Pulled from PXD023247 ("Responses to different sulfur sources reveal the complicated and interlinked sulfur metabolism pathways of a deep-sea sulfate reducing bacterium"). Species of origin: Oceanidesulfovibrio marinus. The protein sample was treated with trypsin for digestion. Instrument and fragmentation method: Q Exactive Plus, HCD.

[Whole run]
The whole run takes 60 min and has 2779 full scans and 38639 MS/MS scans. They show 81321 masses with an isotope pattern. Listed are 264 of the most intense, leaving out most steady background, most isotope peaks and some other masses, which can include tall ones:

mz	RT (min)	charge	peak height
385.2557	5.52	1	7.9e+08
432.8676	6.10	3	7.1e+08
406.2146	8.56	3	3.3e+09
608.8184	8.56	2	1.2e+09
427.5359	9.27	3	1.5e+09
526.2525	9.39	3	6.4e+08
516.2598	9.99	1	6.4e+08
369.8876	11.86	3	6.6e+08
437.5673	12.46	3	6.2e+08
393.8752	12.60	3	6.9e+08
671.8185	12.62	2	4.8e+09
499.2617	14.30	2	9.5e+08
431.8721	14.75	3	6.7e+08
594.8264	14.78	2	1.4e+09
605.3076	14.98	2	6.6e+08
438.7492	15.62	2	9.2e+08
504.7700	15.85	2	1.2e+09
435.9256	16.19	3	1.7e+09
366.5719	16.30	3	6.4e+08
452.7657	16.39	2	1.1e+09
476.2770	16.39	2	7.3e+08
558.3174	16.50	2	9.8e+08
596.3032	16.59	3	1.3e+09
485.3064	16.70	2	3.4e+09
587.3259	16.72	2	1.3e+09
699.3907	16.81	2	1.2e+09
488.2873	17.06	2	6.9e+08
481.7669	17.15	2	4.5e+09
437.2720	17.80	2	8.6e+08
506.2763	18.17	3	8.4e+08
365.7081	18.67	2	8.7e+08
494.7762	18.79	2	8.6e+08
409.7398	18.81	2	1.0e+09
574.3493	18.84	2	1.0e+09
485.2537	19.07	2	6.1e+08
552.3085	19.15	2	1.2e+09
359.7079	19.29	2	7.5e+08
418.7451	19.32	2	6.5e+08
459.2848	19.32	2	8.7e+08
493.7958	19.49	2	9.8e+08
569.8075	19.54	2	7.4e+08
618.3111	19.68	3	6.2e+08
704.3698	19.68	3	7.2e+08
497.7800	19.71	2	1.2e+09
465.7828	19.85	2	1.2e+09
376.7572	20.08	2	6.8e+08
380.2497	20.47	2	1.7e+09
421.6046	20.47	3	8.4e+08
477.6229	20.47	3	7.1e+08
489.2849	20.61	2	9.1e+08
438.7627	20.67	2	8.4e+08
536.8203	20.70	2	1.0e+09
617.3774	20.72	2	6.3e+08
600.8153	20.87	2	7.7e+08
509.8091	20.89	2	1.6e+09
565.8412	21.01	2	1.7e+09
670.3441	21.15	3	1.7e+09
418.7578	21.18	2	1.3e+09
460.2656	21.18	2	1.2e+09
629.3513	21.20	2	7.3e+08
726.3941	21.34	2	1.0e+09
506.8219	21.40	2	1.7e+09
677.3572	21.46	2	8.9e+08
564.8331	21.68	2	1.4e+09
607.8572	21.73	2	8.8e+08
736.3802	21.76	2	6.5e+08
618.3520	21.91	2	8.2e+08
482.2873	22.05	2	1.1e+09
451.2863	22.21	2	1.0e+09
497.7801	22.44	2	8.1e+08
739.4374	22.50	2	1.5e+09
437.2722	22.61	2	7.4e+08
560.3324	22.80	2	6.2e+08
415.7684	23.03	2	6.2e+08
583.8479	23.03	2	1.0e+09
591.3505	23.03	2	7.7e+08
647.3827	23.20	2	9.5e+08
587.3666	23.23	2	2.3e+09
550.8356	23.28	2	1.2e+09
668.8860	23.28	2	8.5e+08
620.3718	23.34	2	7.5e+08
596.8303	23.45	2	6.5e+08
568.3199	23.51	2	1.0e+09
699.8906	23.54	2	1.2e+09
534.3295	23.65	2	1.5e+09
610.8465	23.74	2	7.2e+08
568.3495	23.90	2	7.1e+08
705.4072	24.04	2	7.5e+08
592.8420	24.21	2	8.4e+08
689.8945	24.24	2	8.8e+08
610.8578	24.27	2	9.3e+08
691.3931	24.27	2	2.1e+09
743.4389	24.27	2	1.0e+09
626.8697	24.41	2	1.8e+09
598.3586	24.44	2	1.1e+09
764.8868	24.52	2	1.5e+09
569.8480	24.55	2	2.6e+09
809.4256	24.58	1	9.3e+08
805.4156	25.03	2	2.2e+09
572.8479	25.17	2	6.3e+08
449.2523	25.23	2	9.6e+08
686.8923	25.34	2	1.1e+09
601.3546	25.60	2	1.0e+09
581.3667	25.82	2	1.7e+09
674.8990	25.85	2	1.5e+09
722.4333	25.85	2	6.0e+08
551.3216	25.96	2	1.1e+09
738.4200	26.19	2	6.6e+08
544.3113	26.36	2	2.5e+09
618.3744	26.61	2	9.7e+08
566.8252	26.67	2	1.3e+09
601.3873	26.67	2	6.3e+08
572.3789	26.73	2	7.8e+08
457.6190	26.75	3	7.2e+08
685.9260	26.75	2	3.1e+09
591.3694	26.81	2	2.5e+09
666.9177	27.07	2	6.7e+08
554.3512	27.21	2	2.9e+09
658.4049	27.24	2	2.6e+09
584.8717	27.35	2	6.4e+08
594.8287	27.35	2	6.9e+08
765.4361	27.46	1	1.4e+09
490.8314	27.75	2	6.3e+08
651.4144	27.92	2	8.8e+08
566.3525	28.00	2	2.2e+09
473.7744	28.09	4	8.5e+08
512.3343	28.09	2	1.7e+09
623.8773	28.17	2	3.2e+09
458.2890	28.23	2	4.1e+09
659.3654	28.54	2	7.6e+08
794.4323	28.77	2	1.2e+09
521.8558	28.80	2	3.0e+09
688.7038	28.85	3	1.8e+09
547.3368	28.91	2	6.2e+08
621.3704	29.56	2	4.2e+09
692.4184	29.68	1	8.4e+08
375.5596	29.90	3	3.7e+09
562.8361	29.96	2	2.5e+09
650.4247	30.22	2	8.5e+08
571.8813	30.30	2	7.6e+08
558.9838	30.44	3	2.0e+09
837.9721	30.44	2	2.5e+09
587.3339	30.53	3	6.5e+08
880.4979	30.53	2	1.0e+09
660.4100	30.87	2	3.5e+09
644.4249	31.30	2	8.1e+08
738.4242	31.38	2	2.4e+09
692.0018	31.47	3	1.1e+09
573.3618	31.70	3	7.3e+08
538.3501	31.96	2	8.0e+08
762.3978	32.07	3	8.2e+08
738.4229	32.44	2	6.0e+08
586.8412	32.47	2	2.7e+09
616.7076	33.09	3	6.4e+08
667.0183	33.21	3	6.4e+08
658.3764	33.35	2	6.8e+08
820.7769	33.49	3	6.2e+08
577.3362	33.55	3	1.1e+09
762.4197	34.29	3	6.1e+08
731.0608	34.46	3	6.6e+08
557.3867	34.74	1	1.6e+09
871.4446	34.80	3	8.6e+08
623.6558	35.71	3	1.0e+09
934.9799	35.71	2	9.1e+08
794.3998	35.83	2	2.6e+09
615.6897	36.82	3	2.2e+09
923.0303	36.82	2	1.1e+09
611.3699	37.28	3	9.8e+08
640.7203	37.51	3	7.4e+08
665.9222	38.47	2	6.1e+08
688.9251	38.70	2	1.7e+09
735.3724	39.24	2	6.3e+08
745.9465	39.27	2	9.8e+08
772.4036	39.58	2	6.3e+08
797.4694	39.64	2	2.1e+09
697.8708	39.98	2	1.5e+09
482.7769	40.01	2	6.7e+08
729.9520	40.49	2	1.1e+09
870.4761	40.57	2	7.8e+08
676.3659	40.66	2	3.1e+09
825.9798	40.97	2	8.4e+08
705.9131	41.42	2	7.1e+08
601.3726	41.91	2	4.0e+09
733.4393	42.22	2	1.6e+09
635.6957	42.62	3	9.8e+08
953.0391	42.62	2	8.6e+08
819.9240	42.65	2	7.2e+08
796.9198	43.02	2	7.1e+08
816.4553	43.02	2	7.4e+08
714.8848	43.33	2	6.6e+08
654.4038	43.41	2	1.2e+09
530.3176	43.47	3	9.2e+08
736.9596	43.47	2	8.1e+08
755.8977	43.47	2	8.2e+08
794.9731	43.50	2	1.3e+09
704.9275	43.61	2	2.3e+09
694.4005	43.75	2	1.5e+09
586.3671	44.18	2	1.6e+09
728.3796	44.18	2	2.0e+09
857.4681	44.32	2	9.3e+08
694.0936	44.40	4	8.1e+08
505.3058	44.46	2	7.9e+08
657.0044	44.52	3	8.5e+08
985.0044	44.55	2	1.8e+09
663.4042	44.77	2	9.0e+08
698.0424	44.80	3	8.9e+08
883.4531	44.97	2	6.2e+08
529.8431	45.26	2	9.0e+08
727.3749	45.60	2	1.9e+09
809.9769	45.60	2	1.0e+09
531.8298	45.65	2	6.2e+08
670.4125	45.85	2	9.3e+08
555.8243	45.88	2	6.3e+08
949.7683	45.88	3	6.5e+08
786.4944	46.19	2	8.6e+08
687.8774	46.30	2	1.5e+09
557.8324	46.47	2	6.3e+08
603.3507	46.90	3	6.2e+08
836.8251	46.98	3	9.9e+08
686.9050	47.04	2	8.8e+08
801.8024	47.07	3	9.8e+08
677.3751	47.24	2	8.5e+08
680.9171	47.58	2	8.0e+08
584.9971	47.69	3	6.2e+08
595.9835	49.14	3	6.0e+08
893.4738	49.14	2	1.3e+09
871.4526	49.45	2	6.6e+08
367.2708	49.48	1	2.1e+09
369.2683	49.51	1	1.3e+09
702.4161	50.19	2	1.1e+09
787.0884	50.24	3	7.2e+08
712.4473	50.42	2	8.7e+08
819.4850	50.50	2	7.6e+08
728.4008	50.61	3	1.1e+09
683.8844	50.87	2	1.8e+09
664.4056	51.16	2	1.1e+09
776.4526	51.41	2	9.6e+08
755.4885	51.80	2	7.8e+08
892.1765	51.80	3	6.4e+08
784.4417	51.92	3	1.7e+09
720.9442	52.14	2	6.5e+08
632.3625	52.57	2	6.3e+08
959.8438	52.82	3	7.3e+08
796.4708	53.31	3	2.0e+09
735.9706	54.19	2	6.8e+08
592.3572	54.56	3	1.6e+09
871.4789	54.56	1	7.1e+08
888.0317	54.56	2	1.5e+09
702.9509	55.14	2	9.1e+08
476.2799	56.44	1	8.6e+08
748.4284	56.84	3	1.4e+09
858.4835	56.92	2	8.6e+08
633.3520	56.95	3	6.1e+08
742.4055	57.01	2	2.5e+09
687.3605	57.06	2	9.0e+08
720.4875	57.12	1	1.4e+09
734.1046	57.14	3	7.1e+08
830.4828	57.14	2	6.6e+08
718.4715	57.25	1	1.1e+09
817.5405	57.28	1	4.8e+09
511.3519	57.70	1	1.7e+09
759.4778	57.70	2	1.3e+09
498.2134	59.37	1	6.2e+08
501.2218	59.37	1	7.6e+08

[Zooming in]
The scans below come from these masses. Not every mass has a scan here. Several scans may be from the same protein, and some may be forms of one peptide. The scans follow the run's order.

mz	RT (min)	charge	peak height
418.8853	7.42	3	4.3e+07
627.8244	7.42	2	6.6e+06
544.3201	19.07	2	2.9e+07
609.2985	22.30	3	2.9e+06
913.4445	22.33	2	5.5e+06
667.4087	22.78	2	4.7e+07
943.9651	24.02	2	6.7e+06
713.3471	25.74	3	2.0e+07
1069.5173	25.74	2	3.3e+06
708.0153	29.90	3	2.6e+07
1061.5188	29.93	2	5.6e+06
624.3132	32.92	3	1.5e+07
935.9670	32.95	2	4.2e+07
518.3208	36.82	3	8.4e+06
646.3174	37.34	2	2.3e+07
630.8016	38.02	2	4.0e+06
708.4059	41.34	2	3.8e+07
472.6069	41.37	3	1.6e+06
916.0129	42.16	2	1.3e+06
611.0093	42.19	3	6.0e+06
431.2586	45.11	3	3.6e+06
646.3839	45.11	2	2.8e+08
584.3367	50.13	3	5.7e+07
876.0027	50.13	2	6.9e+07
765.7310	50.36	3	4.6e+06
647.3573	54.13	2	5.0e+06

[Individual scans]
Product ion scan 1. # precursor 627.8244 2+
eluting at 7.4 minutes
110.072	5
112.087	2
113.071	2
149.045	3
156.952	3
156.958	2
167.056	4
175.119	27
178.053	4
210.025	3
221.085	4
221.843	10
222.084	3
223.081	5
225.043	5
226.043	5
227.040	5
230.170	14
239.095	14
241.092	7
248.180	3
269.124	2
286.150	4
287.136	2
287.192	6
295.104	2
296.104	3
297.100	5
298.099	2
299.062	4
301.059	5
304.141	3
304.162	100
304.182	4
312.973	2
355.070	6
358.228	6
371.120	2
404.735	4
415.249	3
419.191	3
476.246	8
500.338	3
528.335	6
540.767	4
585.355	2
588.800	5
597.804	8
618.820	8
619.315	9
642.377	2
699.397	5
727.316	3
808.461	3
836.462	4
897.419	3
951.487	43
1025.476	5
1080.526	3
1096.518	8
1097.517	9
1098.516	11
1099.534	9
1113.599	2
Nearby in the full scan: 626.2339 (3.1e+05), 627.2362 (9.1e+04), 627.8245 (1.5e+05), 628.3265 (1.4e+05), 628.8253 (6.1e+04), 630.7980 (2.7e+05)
Marked peaks:
H immonium: 110.072
R-NH3 immonium: 112.087
y1: 175.119
intact tag: 230.170
y2-H2O: 286.150
y2-NH3: 287.136
b1: 287.192
y2: 304.162
b2: 358.228
b3: 415.249
y3: 419.191
b9²⁺: 476.246
a4: 500.338
b4: 528.335
b10²⁺: 540.767
b5: 585.355
prec-H2O²⁺: 618.820
prec-NH3²⁺: 619.315
b6: 642.377
b7: 699.397
y7: 727.316
a8: 808.461
b8: 836.462
y9: 897.419
b9: 951.487
b10: 1080.526
Best hit: (+229.16)-GAGLGGGHDER - high

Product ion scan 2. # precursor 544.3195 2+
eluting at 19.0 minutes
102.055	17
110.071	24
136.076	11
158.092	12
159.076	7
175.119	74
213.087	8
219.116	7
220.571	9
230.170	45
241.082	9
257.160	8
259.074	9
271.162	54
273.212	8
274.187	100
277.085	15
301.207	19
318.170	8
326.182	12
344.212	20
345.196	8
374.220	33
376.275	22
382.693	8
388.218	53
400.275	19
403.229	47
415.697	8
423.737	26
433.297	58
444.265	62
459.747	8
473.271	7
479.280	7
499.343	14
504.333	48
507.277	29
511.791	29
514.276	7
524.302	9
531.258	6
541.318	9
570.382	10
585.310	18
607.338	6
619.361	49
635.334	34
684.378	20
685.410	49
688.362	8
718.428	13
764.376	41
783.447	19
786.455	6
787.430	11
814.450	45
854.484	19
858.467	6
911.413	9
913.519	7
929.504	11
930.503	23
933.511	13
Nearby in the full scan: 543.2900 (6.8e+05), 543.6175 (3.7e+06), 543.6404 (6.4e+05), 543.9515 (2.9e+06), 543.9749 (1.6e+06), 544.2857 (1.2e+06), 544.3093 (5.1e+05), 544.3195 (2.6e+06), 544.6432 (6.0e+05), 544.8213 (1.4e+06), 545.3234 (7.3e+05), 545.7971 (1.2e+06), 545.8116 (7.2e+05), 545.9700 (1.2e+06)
Marked peaks:
E immonium: 102.055
y1-NH3: 158.092
y1: 175.119
intact tag: 230.170
y2-NH3: 257.160
a1: 273.212
y2: 274.187
b1: 301.207
b2: 400.275
y3: 403.229
b3: 499.343
b4: 570.382
b5: 685.410
y6: 688.362
a6: 786.455
y7: 787.430
b6: 814.450
b7: 913.519
Best hit: (+229.16)-AVVADEVR - high

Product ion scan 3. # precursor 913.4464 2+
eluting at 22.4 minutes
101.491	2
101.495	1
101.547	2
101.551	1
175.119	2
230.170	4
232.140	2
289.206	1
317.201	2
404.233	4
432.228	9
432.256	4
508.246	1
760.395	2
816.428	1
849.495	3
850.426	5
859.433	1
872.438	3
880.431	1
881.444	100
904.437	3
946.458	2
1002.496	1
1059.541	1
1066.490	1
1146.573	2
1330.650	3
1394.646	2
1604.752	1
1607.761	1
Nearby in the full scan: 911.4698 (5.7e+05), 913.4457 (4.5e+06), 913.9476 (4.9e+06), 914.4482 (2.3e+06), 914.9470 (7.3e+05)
Marked peaks:
y1: 175.119
intact tag: 230.170
y2: 232.140
a1: 289.206
b1: 317.201
a2: 404.233
b2: 432.228
y4: 432.256
y7: 760.395
b6-CH4SO: 816.428
b6: 880.431
prec-CH4SO²⁺: 881.444
prec-H2O²⁺: 904.437
y9: 946.458
b8-CH4SO: 1002.496
y10: 1059.541
b8: 1066.490
y11: 1146.573
y13-CH4SO: 1330.650
Best hit: (+229.16)-SDM(+15.99)TSLGEQAESIGR - high

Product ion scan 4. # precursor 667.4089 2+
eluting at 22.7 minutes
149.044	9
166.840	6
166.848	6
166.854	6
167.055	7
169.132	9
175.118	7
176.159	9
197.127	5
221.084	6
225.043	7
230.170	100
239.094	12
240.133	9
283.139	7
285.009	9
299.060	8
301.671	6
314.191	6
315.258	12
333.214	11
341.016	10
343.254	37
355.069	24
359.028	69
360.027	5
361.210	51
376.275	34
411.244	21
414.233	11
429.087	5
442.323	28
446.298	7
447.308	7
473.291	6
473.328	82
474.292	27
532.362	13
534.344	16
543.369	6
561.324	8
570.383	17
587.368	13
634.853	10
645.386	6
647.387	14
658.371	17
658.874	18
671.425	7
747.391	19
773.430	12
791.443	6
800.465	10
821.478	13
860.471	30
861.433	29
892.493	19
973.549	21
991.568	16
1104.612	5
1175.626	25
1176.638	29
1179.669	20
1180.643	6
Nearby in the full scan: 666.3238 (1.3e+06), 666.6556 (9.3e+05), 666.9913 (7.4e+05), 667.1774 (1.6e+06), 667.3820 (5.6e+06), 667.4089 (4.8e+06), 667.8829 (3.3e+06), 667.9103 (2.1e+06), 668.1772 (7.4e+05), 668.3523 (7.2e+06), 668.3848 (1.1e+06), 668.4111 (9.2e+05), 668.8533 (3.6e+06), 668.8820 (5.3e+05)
Marked peaks:
intact tag: 230.170
a1: 315.258
b1: 343.254
y1: 376.275
b2: 442.323
y2: 447.308
y3: 534.344
b3: 543.369
b4: 671.425
y5-H2O: 773.430
y5: 791.443
b5: 800.465
y6: 892.493
y7-H2O: 973.549
y7: 991.568
Best hit: (+229.16)-LVTQESAK(+229.16) - high
Probable second peptide in the scan: (+229.16)-MISGENPK(+229.16) (2+, m/z 667.38): y2 473.328, b2 474.292, b3 561.324, y3 587.368, b5 747.391, y6 860.471, b6 861.433

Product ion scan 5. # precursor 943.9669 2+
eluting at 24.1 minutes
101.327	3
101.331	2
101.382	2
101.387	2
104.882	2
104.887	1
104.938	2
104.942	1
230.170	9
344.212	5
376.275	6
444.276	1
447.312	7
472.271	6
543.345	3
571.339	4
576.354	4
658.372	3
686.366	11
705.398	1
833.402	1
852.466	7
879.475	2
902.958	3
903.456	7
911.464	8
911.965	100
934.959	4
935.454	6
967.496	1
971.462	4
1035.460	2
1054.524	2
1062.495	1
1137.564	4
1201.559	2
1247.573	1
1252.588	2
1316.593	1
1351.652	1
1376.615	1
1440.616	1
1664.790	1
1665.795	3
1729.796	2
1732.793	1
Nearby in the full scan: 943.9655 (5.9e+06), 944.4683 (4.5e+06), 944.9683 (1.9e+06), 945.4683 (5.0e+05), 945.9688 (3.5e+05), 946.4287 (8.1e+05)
Marked peaks:
intact tag: 230.170
b1: 344.212
y1: 376.275
a2: 444.276
y2: 447.312
b2: 472.271
a3: 543.345
b3: 571.339
y3: 576.354
a4: 658.372
b4: 686.366
y4: 705.398
b5: 833.402
y5: 852.466
prec-CH4SO²⁺: 911.965
prec-H2O²⁺: 934.959
prec-NH3²⁺: 935.454
y6: 967.496
b7-CH4SO: 971.462
b7: 1035.460
y7: 1054.524
y8-CH4SO: 1137.564
y8: 1201.559
b9-CH4SO: 1247.573
y9-CH4SO: 1252.588
y9: 1316.593
y10-CH4SO: 1351.652
b10-CH4SO: 1376.615
b10: 1440.616
Best hit: (+229.16)-NQVDM(+15.99)SDFEEAK(+229.16) - high

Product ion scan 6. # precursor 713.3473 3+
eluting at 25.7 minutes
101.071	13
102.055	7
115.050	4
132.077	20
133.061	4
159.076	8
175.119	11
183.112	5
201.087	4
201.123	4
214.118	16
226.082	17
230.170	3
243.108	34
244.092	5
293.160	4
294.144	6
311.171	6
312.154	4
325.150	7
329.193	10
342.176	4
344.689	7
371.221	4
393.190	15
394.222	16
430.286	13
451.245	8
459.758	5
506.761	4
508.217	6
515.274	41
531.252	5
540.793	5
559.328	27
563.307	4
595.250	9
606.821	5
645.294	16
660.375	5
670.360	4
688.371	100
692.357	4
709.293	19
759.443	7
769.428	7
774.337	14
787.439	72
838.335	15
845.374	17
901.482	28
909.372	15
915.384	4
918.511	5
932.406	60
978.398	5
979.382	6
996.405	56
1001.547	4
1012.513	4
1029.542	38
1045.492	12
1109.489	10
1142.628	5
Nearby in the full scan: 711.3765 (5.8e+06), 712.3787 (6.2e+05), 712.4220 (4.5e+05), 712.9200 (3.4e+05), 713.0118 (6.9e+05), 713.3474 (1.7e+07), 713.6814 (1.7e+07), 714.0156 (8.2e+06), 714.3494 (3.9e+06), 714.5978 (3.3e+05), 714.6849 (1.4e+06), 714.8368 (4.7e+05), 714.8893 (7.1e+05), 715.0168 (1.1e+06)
Marked peaks:
Q immonium: 101.071
E immonium: 102.055
int(SA): 159.076
y1: 175.119
int(IS-H2O): 183.112
int(AE): 201.087
int(IS): 201.123
int(VN): 214.118
int(EN-H2O): 226.082
intact tag: 230.170
int(NQ): 243.108
int(EN): 244.092
y3-CH4SO: 329.193
int(VNQ): 342.176
y3: 393.190
b2: 430.286
y4: 508.217
y5-CH4SO: 531.252
b3: 559.328
y5: 595.250
y6-CH4SO: 645.294
a4: 660.375
b4-H2O: 670.360
b4: 688.371
y6: 709.293
a5: 759.443
b5-H2O: 769.428
y7-CH4SO: 774.337
b5: 787.439
y7: 838.335
y8-CH4SO: 845.374
b6: 901.482
y8: 909.372
y9-CH4SO: 932.406
y9-H2O: 978.398
y9-NH3: 979.382
y9: 996.405
a7: 1001.547
b7-NH3: 1012.513
b7: 1029.542
y10-CH4SO: 1045.492
y10: 1109.489
b8: 1142.628
Best hit: (+229.16)-SIEEVNQISAENSDAM(+15.99)R - high

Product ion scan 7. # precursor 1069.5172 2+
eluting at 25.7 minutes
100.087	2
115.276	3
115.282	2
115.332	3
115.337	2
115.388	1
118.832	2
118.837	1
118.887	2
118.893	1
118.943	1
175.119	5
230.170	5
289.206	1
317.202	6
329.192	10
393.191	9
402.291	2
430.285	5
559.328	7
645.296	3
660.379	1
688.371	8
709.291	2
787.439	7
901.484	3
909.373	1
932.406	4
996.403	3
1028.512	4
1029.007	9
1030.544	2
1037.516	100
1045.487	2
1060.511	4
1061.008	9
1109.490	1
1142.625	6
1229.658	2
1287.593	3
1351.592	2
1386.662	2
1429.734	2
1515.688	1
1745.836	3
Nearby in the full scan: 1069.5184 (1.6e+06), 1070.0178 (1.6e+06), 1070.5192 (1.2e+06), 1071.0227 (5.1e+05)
The same neutral mass as scan 6, at another charge and at about the same time. Shared peaks include scan 6's b6, b8, y1, y3, y6, y8, y9 and y10.
Marked peaks:
y1: 175.119
intact tag: 230.170
a1: 289.206
b1: 317.202
y3-CH4SO: 329.192
y3: 393.191
a2: 402.291
b2: 430.285
b3: 559.328
y6-CH4SO: 645.296
a4: 660.379
b4: 688.371
y6: 709.291
b5: 787.439
b6: 901.484
y8: 909.373
y9-CH4SO: 932.406
y9: 996.403
prec-CH4SO²⁺: 1037.516
y10-CH4SO: 1045.487
prec-H2O²⁺: 1060.511
prec-NH3²⁺: 1061.008
y10: 1109.490
b8: 1142.625
b9: 1229.658
y12-CH4SO: 1287.593
y12: 1351.592
y13-CH4SO: 1386.662
b11: 1429.734
b14: 1745.836
Best hit: (+229.16)-SIEEVNQISAENSDAM(+15.99)R - high

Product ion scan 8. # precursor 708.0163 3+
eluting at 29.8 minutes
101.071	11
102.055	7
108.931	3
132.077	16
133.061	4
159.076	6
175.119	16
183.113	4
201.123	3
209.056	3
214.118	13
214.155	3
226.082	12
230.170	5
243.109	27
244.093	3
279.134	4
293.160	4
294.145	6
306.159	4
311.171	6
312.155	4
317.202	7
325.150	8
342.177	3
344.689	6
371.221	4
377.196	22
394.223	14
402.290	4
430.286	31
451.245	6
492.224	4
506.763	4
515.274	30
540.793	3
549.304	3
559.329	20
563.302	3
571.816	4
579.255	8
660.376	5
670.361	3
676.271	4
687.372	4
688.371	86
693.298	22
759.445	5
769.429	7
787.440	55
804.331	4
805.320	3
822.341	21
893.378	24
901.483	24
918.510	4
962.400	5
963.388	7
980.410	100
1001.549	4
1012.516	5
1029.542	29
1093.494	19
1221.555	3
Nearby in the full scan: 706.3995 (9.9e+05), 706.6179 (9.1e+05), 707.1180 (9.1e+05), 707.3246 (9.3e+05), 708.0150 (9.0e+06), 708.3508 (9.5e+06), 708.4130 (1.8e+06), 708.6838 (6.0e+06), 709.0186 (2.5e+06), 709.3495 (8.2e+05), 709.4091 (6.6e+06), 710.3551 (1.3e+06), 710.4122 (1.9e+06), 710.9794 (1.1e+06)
Against scan 7, this peptide measures about 15.99 Da lighter. The peaks in common include scan 7's b1, b2, b3, b4, b5, b6 and y1. Shifted by that mass: that scan's y3 to 377.196, y6 to 693.298, y8 to 893.378, y9 to 980.410, y10 to 1093.494.
Marked peaks:
Q immonium: 101.071
E immonium: 102.055
int(SA): 159.076
y1: 175.119
int(IS-H2O): 183.113
int(IS): 201.123
int(VN): 214.118
int(EN-H2O): 226.082
intact tag: 230.170
int(NQ): 243.109
int(EN): 244.093
y2: 306.159
b1: 317.202
int(VNQ): 342.177
y3: 377.196
a2: 402.290
b2: 430.286
y4: 492.224
b3: 559.329
y5: 579.255
a4: 660.376
b4-H2O: 670.361
y6-NH3: 676.271
b4: 688.371
y6: 693.298
a5: 759.445
b5-H2O: 769.429
b5: 787.440
y7-H2O: 804.331
y7-NH3: 805.320
y7: 822.341
y8: 893.378
b6: 901.483
y9-H2O: 962.400
y9-NH3: 963.388
y9: 980.410
a7: 1001.549
b7-NH3: 1012.516
b7: 1029.542
y10: 1093.494
y11: 1221.555
Best hit: (+229.16)-SIEEVNQISAENSDAMR - high

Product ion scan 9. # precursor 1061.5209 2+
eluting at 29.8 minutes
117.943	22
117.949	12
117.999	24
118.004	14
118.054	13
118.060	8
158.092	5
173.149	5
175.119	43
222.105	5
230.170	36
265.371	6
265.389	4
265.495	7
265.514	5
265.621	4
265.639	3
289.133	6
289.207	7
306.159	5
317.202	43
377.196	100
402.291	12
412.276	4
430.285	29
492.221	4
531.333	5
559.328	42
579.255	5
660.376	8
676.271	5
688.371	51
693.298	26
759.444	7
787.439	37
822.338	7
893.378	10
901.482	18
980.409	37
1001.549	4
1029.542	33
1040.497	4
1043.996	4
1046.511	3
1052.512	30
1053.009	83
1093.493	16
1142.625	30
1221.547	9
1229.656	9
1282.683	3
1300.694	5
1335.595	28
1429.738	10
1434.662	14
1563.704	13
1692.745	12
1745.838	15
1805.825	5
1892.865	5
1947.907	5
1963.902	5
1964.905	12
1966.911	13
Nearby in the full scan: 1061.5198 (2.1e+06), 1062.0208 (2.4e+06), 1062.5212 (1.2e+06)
Same neutral mass as scan 8, in a different charge state and at about the same time. Shared peaks include scan 8's y4, y5, y6, y7, y8, y9, y10 and y11.
Marked peaks:
y1-NH3: 158.092
y1: 175.119
intact tag: 230.170
y2-NH3: 289.133
a1: 289.207
y2: 306.159
b1: 317.202
y3: 377.196
a2: 402.291
b2-H2O: 412.276
b2: 430.285
y4: 492.221
a3: 531.333
b3: 559.328
y5: 579.255
a4: 660.376
y6-NH3: 676.271
b4: 688.371
y6: 693.298
a5: 759.444
b5: 787.439
y7: 822.338
y8: 893.378
b6: 901.482
y9: 980.409
a7: 1001.549
b7: 1029.542
prec-H2O²⁺: 1052.512
prec-NH3²⁺: 1053.009
y10: 1093.493
b8: 1142.625
y11: 1221.547
b9: 1229.656
b10-H2O: 1282.683
b10: 1300.694
y12: 1335.595
b11: 1429.738
y13: 1434.662
y14: 1563.704
y15: 1692.745
b14: 1745.838
y16: 1805.825
b16: 1947.907
Best hit: (+229.16)-SIEEVNQISAENSDAMR - high

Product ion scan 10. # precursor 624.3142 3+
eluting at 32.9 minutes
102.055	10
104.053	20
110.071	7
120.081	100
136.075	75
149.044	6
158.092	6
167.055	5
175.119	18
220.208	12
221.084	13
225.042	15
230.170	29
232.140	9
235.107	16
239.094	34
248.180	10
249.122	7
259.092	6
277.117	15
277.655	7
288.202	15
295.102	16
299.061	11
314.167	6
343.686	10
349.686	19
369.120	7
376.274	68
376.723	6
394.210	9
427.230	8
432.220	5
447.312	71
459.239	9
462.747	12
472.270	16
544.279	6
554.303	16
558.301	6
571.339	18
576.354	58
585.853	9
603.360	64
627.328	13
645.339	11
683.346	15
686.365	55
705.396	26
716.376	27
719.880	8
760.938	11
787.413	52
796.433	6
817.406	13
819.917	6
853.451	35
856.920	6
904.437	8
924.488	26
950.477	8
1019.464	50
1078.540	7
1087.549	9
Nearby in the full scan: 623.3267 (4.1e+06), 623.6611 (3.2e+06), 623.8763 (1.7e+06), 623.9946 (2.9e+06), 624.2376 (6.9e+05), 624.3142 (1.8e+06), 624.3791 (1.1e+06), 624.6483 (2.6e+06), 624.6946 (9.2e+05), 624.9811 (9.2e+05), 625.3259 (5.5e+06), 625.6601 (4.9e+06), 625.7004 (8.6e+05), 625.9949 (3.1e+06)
Compared with scan 5, the neutral mass is about 16.00 Da lighter. Recurring here: that scan's b2, b3, b4, y1, y2, y3 and y4. Moved by the same mass: that scan's b5 to 817.406, b7 to 1019.464.
Marked peaks:
E immonium: 102.055
M immonium: 104.053
F immonium: 120.081
intact tag: 230.170
int(FE-CO): 249.122
int(EE): 259.092
int(FE): 277.117
y1: 376.274
y2: 447.312
b2: 472.270
b3: 571.339
y3: 576.354
b4: 686.365
y4: 705.396
b5: 817.406
b6: 904.437
b7: 1019.464
Best hit: (+229.16)-NQVDMSDFEEAK(+229.16) - high

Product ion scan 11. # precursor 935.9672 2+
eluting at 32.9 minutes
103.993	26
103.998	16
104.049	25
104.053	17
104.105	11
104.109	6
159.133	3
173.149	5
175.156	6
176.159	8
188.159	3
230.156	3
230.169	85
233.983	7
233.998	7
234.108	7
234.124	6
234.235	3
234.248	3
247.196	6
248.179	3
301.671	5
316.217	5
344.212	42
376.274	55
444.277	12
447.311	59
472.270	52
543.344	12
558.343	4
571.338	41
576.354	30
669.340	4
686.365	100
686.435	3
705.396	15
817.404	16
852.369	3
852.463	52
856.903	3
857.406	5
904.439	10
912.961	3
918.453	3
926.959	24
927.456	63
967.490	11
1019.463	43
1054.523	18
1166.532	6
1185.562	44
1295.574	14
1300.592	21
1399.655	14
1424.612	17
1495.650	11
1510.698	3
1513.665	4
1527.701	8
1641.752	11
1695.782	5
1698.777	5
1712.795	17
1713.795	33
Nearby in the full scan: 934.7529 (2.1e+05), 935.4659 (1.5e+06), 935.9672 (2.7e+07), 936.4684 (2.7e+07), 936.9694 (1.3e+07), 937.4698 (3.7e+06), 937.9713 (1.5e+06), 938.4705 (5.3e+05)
Same neutral mass as scan 10, at another charge and at about the same time. The peaks in common include that scan's b4, b5, b6, b7, y1, y2, y3 and y4.
Marked peaks:
M immonium: 104.053
intact tag: 230.169
a1: 316.217
b1: 344.212
y1: 376.274
a2: 444.277
y2: 447.311
b2: 472.270
a3: 543.344
y3-H2O: 558.343
b3: 571.338
y3: 576.354
b4-NH3: 669.340
b4: 686.365
y4: 705.396
b5: 817.404
y5: 852.463
b6: 904.439
prec-H2O²⁺: 926.959
prec-NH3²⁺: 927.456
y6: 967.490
b7: 1019.463
y7: 1054.523
b8: 1166.532
y8: 1185.562
b9: 1295.574
y9: 1300.592
y10: 1399.655
b10: 1424.612
b11: 1495.650
y11-NH3: 1510.698
y11: 1527.701
Best hit: (+229.16)-NQVDMSDFEEAK(+229.16) - high

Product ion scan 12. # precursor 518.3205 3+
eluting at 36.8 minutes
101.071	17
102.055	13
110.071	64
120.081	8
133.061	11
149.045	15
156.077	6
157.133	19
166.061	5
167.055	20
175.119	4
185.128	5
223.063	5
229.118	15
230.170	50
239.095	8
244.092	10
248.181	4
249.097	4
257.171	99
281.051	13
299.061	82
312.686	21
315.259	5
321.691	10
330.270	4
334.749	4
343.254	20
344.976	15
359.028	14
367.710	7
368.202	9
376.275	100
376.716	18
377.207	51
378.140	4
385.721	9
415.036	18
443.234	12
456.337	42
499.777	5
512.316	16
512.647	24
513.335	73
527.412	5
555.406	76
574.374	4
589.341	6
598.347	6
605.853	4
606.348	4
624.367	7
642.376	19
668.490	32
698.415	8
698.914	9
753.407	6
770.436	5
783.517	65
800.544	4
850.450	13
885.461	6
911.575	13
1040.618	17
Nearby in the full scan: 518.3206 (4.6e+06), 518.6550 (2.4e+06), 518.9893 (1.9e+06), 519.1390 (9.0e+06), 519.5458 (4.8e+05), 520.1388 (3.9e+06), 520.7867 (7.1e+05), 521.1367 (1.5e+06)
Marked peaks:
H immonium: 110.071
intact tag: 230.170
y2²⁺: 257.171
a1: 315.259
b1: 343.254
y1: 376.275
b2: 456.337
prec-H2O³⁺: 512.316
prec-NH3³⁺: 512.647
y2: 513.335
b9²⁺: 589.341
y9²⁺: 605.853
b8: 1040.618
Best hit: (+229.16)-LLPGTDTLHK(+229.16) - fairly high

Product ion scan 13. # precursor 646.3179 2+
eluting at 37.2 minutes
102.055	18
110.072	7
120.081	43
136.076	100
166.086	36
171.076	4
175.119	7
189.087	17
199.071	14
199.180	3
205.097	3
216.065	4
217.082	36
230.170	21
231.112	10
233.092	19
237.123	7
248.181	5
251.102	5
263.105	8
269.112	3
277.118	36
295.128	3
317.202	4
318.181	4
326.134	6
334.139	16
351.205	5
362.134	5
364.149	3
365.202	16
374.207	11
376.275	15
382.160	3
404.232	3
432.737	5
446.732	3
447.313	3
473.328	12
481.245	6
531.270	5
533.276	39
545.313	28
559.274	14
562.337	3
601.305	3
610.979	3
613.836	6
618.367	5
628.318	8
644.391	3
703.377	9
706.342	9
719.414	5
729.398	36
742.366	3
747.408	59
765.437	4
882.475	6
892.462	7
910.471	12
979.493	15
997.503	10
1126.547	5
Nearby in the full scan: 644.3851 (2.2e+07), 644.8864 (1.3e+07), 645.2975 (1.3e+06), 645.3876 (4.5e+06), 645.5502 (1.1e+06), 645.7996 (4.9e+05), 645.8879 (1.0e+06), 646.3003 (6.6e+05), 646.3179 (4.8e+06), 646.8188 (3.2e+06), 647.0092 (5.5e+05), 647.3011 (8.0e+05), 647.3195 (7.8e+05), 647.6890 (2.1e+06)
Marked peaks:
E immonium: 102.055
F immonium: 120.081
Y immonium: 136.076
y1: 166.086
int(SE-CO): 189.087
int(SE-H2O): 199.071
int(SE): 217.082
intact tag: 230.170
int(YS-H2O): 233.092
int(YS): 251.102
y2-H2O: 277.118
y2: 295.128
b1: 317.202
y3-H2O: 364.149
y3: 382.160
b2: 404.232
b3: 533.276
a5: 719.414
b5-H2O: 729.398
b5: 747.408
a6: 882.475
b6-H2O: 892.462
b6: 910.471
b7-H2O: 979.493
b7: 997.503
b8: 1126.547
Best hit: (+229.16)-SSELTYSEF - high

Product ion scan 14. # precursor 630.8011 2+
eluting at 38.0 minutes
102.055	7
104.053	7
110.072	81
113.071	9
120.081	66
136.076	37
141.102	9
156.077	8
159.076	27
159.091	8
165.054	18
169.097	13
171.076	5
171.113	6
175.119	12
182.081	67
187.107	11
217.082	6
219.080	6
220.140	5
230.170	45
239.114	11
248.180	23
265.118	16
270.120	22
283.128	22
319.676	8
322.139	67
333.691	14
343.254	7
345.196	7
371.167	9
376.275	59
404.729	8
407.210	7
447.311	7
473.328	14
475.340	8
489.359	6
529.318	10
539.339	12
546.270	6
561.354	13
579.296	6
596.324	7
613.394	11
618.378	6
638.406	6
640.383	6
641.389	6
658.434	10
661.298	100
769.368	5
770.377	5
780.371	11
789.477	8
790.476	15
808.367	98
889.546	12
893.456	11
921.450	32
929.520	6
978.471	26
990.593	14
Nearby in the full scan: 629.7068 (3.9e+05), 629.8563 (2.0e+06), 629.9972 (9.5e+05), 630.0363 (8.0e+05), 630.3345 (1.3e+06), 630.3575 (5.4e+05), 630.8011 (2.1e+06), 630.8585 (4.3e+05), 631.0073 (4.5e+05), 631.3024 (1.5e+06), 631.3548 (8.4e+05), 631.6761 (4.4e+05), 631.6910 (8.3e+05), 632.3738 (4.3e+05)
Marked peaks:
F immonium: 120.081
Y immonium: 136.076
int(GT): 159.076
int(LG): 171.113
y1: 182.081
intact tag: 230.170
y2-H2O: 265.118
y2: 283.128
y3-H2O: 322.139
b1: 345.196
b3: 546.270
b4: 661.298
a5: 780.371
b5: 808.367
a6: 893.456
b6: 921.450
b7: 978.471
Best hit: (+229.16)-DNSDFLGTY - high

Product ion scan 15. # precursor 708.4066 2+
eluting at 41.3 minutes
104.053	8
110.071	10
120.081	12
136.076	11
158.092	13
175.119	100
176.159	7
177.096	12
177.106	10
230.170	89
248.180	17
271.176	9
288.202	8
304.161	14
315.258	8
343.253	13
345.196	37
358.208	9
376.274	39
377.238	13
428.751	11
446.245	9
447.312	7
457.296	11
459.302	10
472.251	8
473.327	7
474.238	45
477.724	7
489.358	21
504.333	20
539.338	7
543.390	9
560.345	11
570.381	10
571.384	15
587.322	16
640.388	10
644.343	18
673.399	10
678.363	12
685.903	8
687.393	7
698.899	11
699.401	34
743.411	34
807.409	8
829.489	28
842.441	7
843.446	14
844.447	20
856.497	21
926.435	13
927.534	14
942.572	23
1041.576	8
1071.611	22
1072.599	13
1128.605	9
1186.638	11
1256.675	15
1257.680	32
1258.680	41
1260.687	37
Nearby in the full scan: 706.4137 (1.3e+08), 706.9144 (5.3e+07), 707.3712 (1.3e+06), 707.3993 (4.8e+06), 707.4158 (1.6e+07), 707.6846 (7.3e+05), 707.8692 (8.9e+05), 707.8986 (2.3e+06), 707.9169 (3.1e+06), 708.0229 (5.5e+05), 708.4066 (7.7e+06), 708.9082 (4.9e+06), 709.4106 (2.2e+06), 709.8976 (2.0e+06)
Marked peaks:
y1-NH3: 158.092
y1: 175.119
intact tag: 230.170
y2-NH3: 271.176
y2: 288.202
b1: 345.196
y3-NH3: 358.208
a2: 446.245
y4-NH3: 472.251
b2: 474.238
b3: 587.322
b4: 644.343
y6: 673.399
prec-H2O²⁺: 699.401
b5: 743.411
y8: 829.489
b6: 856.497
b7: 927.534
y9: 942.572
b8: 1041.576
y10: 1071.611
b9: 1128.605
Best hit: (+229.16)-DEIGVLANSLR - high

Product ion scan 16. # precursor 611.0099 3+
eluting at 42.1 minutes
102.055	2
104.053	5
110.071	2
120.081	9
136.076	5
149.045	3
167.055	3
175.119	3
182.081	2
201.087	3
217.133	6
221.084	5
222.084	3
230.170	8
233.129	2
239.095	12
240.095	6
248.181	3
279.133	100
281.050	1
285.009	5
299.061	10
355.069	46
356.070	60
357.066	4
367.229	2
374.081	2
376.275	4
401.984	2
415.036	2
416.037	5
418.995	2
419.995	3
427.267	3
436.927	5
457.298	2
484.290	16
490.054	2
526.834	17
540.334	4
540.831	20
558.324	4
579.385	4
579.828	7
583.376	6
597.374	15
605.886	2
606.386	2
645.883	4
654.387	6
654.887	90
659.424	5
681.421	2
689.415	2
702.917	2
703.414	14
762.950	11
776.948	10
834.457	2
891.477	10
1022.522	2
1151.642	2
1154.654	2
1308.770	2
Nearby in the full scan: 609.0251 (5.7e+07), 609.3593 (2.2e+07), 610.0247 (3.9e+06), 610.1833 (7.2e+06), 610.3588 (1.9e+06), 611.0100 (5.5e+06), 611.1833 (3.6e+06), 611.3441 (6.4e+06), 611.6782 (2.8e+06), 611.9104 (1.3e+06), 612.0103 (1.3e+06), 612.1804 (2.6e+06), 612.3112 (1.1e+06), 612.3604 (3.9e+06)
Marked peaks:
E immonium: 102.055
H immonium: 110.071
F immonium: 120.081
Y immonium: 136.076
y1: 182.081
intact tag: 230.170
y2: 279.133
b1: 367.229
b3²⁺: 427.267
b4²⁺: 484.290
b5²⁺: 540.831
b6²⁺: 597.374
b7-H2O²⁺: 645.883
b7²⁺: 654.887
b8²⁺: 703.414
b9²⁺: 776.948
b7: 1308.770
Best hit: (+229.16)-HK(+229.16)ENILDPFPY - high

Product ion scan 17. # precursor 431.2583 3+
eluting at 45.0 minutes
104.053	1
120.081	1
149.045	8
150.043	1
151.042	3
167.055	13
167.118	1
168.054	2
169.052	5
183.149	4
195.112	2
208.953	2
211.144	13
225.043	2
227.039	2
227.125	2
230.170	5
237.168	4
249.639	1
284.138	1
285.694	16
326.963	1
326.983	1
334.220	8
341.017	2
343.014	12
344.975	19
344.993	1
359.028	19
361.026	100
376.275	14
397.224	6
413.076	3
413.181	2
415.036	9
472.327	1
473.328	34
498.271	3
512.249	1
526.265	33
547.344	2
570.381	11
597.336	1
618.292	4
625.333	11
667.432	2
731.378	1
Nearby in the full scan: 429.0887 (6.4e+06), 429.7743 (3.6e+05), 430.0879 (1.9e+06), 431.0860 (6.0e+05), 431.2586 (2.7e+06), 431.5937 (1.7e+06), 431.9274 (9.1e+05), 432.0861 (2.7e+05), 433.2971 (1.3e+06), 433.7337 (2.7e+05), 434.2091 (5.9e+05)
Marked peaks:
F immonium: 120.081
intact tag: 230.170
b3: 547.344
Best hit: (+229.16)-FLGIAGTDLR - low

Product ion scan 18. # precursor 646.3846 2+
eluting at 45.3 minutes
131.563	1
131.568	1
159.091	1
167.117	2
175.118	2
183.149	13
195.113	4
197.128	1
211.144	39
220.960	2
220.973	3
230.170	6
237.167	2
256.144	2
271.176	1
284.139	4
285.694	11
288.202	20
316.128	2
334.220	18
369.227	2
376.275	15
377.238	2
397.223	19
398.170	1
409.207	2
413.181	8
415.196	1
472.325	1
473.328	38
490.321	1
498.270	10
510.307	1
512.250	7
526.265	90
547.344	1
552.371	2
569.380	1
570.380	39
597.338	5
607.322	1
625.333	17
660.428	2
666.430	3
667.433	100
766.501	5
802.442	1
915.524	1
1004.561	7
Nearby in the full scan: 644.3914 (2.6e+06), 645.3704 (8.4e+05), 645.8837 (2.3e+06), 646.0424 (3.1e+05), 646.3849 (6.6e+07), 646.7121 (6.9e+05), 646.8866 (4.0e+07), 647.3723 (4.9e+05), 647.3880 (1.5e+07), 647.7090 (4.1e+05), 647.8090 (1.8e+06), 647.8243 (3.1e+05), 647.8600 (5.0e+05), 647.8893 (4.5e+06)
Marked peaks:
y1: 175.118
intact tag: 230.170
y2-NH3: 271.176
y2: 288.202
b1: 377.238
b2: 490.321
b3: 547.344
b4: 660.428
y8: 802.442
y9: 915.524
b8: 1004.561
Best hit: (+229.16)-FLGIAGTDLR - fairly high

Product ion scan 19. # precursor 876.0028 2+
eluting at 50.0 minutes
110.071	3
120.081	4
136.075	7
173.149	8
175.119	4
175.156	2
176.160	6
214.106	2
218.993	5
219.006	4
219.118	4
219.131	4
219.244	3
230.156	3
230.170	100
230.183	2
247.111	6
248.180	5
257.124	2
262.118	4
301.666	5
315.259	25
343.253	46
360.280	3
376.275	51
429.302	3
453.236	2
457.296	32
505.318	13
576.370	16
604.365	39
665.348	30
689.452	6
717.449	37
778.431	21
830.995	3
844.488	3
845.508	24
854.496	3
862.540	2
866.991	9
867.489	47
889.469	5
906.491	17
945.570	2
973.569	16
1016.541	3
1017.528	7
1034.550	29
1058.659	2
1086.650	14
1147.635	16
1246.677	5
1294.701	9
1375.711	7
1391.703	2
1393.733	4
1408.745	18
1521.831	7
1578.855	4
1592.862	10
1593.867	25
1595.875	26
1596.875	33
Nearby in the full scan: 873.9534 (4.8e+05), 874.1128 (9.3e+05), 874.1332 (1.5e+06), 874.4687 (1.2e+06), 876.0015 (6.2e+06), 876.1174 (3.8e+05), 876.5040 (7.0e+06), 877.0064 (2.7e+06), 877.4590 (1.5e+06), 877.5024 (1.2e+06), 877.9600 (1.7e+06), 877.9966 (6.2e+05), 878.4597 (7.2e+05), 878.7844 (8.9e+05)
Marked peaks:
F immonium: 120.081
intact tag: 230.170
int(QQ): 257.124
int(NF): 262.118
a1: 315.259
b1: 343.253
y1: 376.275
a2: 429.302
b2: 457.296
y2: 505.318
a3: 576.370
b3: 604.365
y3: 665.348
a4: 689.452
b4: 717.449
y4: 778.431
b5: 845.508
prec-H2O²⁺: 866.991
prec-NH3²⁺: 867.489
y5-NH3: 889.469
y5: 906.491
a6: 945.570
b6: 973.569
y6-H2O: 1016.541
y6-NH3: 1017.528
y6: 1034.550
a7: 1058.659
b7: 1086.650
y7: 1147.635
b8: 1246.677
y8: 1294.701
b9: 1375.711
y9: 1408.745
Best hit: (+229.16)-LNFIQQLC(+57.02)EK(+229.16) - high

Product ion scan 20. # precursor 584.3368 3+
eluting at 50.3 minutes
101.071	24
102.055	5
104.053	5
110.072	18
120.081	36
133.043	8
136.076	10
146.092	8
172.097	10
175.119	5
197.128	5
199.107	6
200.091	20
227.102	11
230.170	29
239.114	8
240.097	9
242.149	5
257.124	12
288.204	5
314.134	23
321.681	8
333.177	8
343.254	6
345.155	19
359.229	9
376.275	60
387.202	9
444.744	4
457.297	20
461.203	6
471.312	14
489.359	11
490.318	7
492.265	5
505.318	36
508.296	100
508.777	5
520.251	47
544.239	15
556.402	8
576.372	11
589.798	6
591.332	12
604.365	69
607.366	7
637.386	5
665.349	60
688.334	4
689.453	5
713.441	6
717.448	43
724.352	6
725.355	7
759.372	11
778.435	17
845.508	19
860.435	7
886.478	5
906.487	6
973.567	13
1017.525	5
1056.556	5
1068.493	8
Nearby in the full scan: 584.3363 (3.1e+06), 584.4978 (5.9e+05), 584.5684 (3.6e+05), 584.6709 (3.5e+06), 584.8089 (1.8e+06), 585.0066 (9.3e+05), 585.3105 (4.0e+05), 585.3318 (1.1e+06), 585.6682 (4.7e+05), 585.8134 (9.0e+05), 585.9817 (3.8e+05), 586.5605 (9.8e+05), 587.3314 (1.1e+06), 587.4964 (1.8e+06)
Same neutral mass as scan 19, in a different charge state and at about the same time. Recurring here: scan 19's b4, b5, b6, y1, y2, y3, y4 and y5.
Marked peaks:
Q immonium: 101.071
E immonium: 102.055
F immonium: 120.081
C(cam) immonium: 133.043
intact tag: 230.170
int(IQ): 242.149
int(QQ): 257.124
y3²⁺: 333.177
b1: 343.254
y1: 376.275
y5-H2O²⁺: 444.744
b2: 457.297
y2: 505.318
y6-H2O²⁺: 508.777
a3: 576.372
b3: 604.365
y3: 665.349
a4: 689.453
b4: 717.448
y4: 778.435
b5: 845.508
y5: 906.487
b6: 973.567
y6-NH3: 1017.525
Best hit: (+229.16)-LNFIQQLC(+57.02)EK(+229.16) - high

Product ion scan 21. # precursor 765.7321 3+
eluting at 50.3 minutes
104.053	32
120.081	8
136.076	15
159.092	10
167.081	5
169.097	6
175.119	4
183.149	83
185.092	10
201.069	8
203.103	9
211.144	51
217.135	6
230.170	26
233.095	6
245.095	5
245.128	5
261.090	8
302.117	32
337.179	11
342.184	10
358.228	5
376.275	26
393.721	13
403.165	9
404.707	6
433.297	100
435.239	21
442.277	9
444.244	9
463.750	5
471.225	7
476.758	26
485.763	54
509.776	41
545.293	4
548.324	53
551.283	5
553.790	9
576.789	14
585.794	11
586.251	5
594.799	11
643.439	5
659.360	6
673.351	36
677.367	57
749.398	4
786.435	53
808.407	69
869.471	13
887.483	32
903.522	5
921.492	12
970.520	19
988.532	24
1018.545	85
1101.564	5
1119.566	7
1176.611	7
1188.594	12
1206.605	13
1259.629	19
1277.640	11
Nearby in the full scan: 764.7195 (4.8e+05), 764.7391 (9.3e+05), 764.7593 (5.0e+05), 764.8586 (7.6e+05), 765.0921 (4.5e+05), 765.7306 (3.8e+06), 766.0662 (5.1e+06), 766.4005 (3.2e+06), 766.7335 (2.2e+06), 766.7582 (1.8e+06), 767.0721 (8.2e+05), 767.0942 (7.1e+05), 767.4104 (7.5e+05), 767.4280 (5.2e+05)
Marked peaks:
M immonium: 104.053
W immonium: 159.092
int(AP): 169.097
int(PI-CO): 183.149
int(TT-H2O): 185.092
int(TT): 203.103
int(PI): 211.144
intact tag: 230.170
int(TM): 233.095
int(ME): 261.090
int(PIM): 342.184
b1: 358.228
y1: 376.275
y5²⁺: 404.707
y2: 433.297
int(PIME): 471.225
y7²⁺: 509.776
y8²⁺: 545.293
y3: 548.324
int(PIMED): 586.251
y4-H2O: 659.360
b3: 673.351
y4: 677.367
b4: 786.435
y5: 808.407
b5-H2O: 869.471
b5: 887.483
y6: 921.492
b6-H2O: 970.520
b6: 988.532
y7: 1018.545
b7-H2O: 1101.564
b7: 1119.566
y9: 1176.611
b8-H2O: 1188.594
b8: 1206.605
b9-H2O: 1259.629
b9: 1277.640
Best hit: (+229.16)-QEWLTTMSAPIMEDGK(+229.16) - high

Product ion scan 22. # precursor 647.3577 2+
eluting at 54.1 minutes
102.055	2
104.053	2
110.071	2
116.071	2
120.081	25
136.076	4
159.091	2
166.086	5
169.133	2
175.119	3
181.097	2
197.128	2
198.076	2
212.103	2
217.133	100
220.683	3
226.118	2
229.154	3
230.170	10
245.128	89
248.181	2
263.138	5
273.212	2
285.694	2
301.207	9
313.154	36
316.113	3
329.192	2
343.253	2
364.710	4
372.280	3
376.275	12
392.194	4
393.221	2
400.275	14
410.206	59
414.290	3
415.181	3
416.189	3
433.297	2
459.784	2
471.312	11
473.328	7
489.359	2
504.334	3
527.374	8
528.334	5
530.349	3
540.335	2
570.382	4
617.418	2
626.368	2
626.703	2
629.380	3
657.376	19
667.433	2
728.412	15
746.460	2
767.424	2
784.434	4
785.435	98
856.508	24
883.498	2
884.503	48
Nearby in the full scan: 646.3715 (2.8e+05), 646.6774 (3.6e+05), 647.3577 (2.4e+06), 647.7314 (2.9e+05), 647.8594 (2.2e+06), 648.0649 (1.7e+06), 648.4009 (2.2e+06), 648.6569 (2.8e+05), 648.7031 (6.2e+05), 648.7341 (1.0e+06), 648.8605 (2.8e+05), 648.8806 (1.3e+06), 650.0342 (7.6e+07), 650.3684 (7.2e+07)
Marked peaks:
E immonium: 102.055
F immonium: 120.081
y1: 166.086
int(VP-CO): 169.133
int(VP): 197.128
int(PF-CO): 217.133
intact tag: 230.170
int(PF): 245.128
a1: 273.212
b1: 301.207
y2: 313.154
a2: 372.280
y3-H2O: 392.194
b2: 400.275
y3: 410.206
b3: 471.312
b4: 528.334
a5: 629.380
b5: 657.376
b6: 728.412
b7-H2O: 767.424
b7: 785.435
a8: 856.508
b8: 884.503
Best hit: (+229.16)-AVAGEAGVPFF - high

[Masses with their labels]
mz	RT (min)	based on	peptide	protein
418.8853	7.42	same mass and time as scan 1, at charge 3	(+229.16)-GAGLGGGHDER	ftsH
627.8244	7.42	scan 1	(+229.16)-GAGLGGGHDER	ftsH
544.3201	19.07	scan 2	(+229.16)-AVVADEVR	HAMP domain-containing protein (A0ABX6NIQ4)
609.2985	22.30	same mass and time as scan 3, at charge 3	(+229.16)-SDM(+15.99)TSLGEQAESIGR	HAMP domain-containing protein (A0ABX6NIQ4)
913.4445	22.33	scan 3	(+229.16)-SDM(+15.99)TSLGEQAESIGR	HAMP domain-containing protein (A0ABX6NIQ4)
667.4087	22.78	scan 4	(+229.16)-LVTQESAK(+229.16)	ftsH
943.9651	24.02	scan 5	(+229.16)-NQVDM(+15.99)SDFEEAK(+229.16)	ftsH
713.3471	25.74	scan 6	(+229.16)-SIEEVNQISAENSDAM(+15.99)R	HAMP domain-containing protein (A0ABX6NIQ4)
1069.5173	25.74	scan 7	(+229.16)-SIEEVNQISAENSDAM(+15.99)R	HAMP domain-containing protein (A0ABX6NIQ4)
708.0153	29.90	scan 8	(+229.16)-SIEEVNQISAENSDAMR	HAMP domain-containing protein (A0ABX6NIQ4)
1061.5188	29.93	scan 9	(+229.16)-SIEEVNQISAENSDAMR	HAMP domain-containing protein (A0ABX6NIQ4)
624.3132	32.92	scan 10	(+229.16)-NQVDMSDFEEAK(+229.16)	ftsH
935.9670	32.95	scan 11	(+229.16)-NQVDMSDFEEAK(+229.16)	ftsH
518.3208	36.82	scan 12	(+229.16)-LLPGTDTLHK(+229.16)	ftsH
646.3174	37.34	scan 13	(+229.16)-SSELTYSEF	ftsH
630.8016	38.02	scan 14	(+229.16)-DNSDFLGTY	HAMP domain-containing protein (A0ABX6NIQ4)
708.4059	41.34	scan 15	(+229.16)-DEIGVLANSLR	HAMP domain-containing protein (A0ABX6NIQ4)
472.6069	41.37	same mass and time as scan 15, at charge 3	(+229.16)-DEIGVLANSLR	HAMP domain-containing protein (A0ABX6NIQ4)
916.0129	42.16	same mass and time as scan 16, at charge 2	(+229.16)-HK(+229.16)ENILDPFPY	HAMP domain-containing protein (A0ABX6NIQ4)
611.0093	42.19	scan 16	(+229.16)-HK(+229.16)ENILDPFPY	HAMP domain-containing protein (A0ABX6NIQ4)
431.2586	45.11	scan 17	(+229.16)-FLGIAGTDLR (uncertain)	HAMP domain-containing protein (A0ABX6NIQ4), if the peptide is right
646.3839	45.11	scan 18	(+229.16)-FLGIAGTDLR	HAMP domain-containing protein (A0ABX6NIQ4)
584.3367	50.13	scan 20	(+229.16)-LNFIQQLC(+57.02)EK(+229.16)	HAMP domain-containing protein (A0ABX6NIQ4)
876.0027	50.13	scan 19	(+229.16)-LNFIQQLC(+57.02)EK(+229.16)	HAMP domain-containing protein (A0ABX6NIQ4)
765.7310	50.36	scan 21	(+229.16)-QEWLTTMSAPIMEDGK(+229.16)	HAMP domain-containing protein (A0ABX6NIQ4)
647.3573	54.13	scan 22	(+229.16)-AVAGEAGVPFF	ftsH

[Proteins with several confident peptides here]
- Scans 1, 4, 5, 10, 11, 12, 13 and 22: 6 peptides of ATP-dependent zinc metalloprotease FtsH (ftsH, A0ABX6NET4). These scans cover residues 32-40, 142-149, 205-215, 262-272, 379-390 and 425-434 of its 668 residues.
- Scans 2, 3, 6, 7, 8, 9, 14, 15, 16, 18, 19, 20 and 21: 9 peptides of HAMP domain-containing protein (E8L03_17095, A0ABX6NIQ4). These scans cover residues 114-122, 194-204, 210-245, 410-420, 569-583, 617-624 and 710-726 of its 758 residues. Scan 17 may belong here too.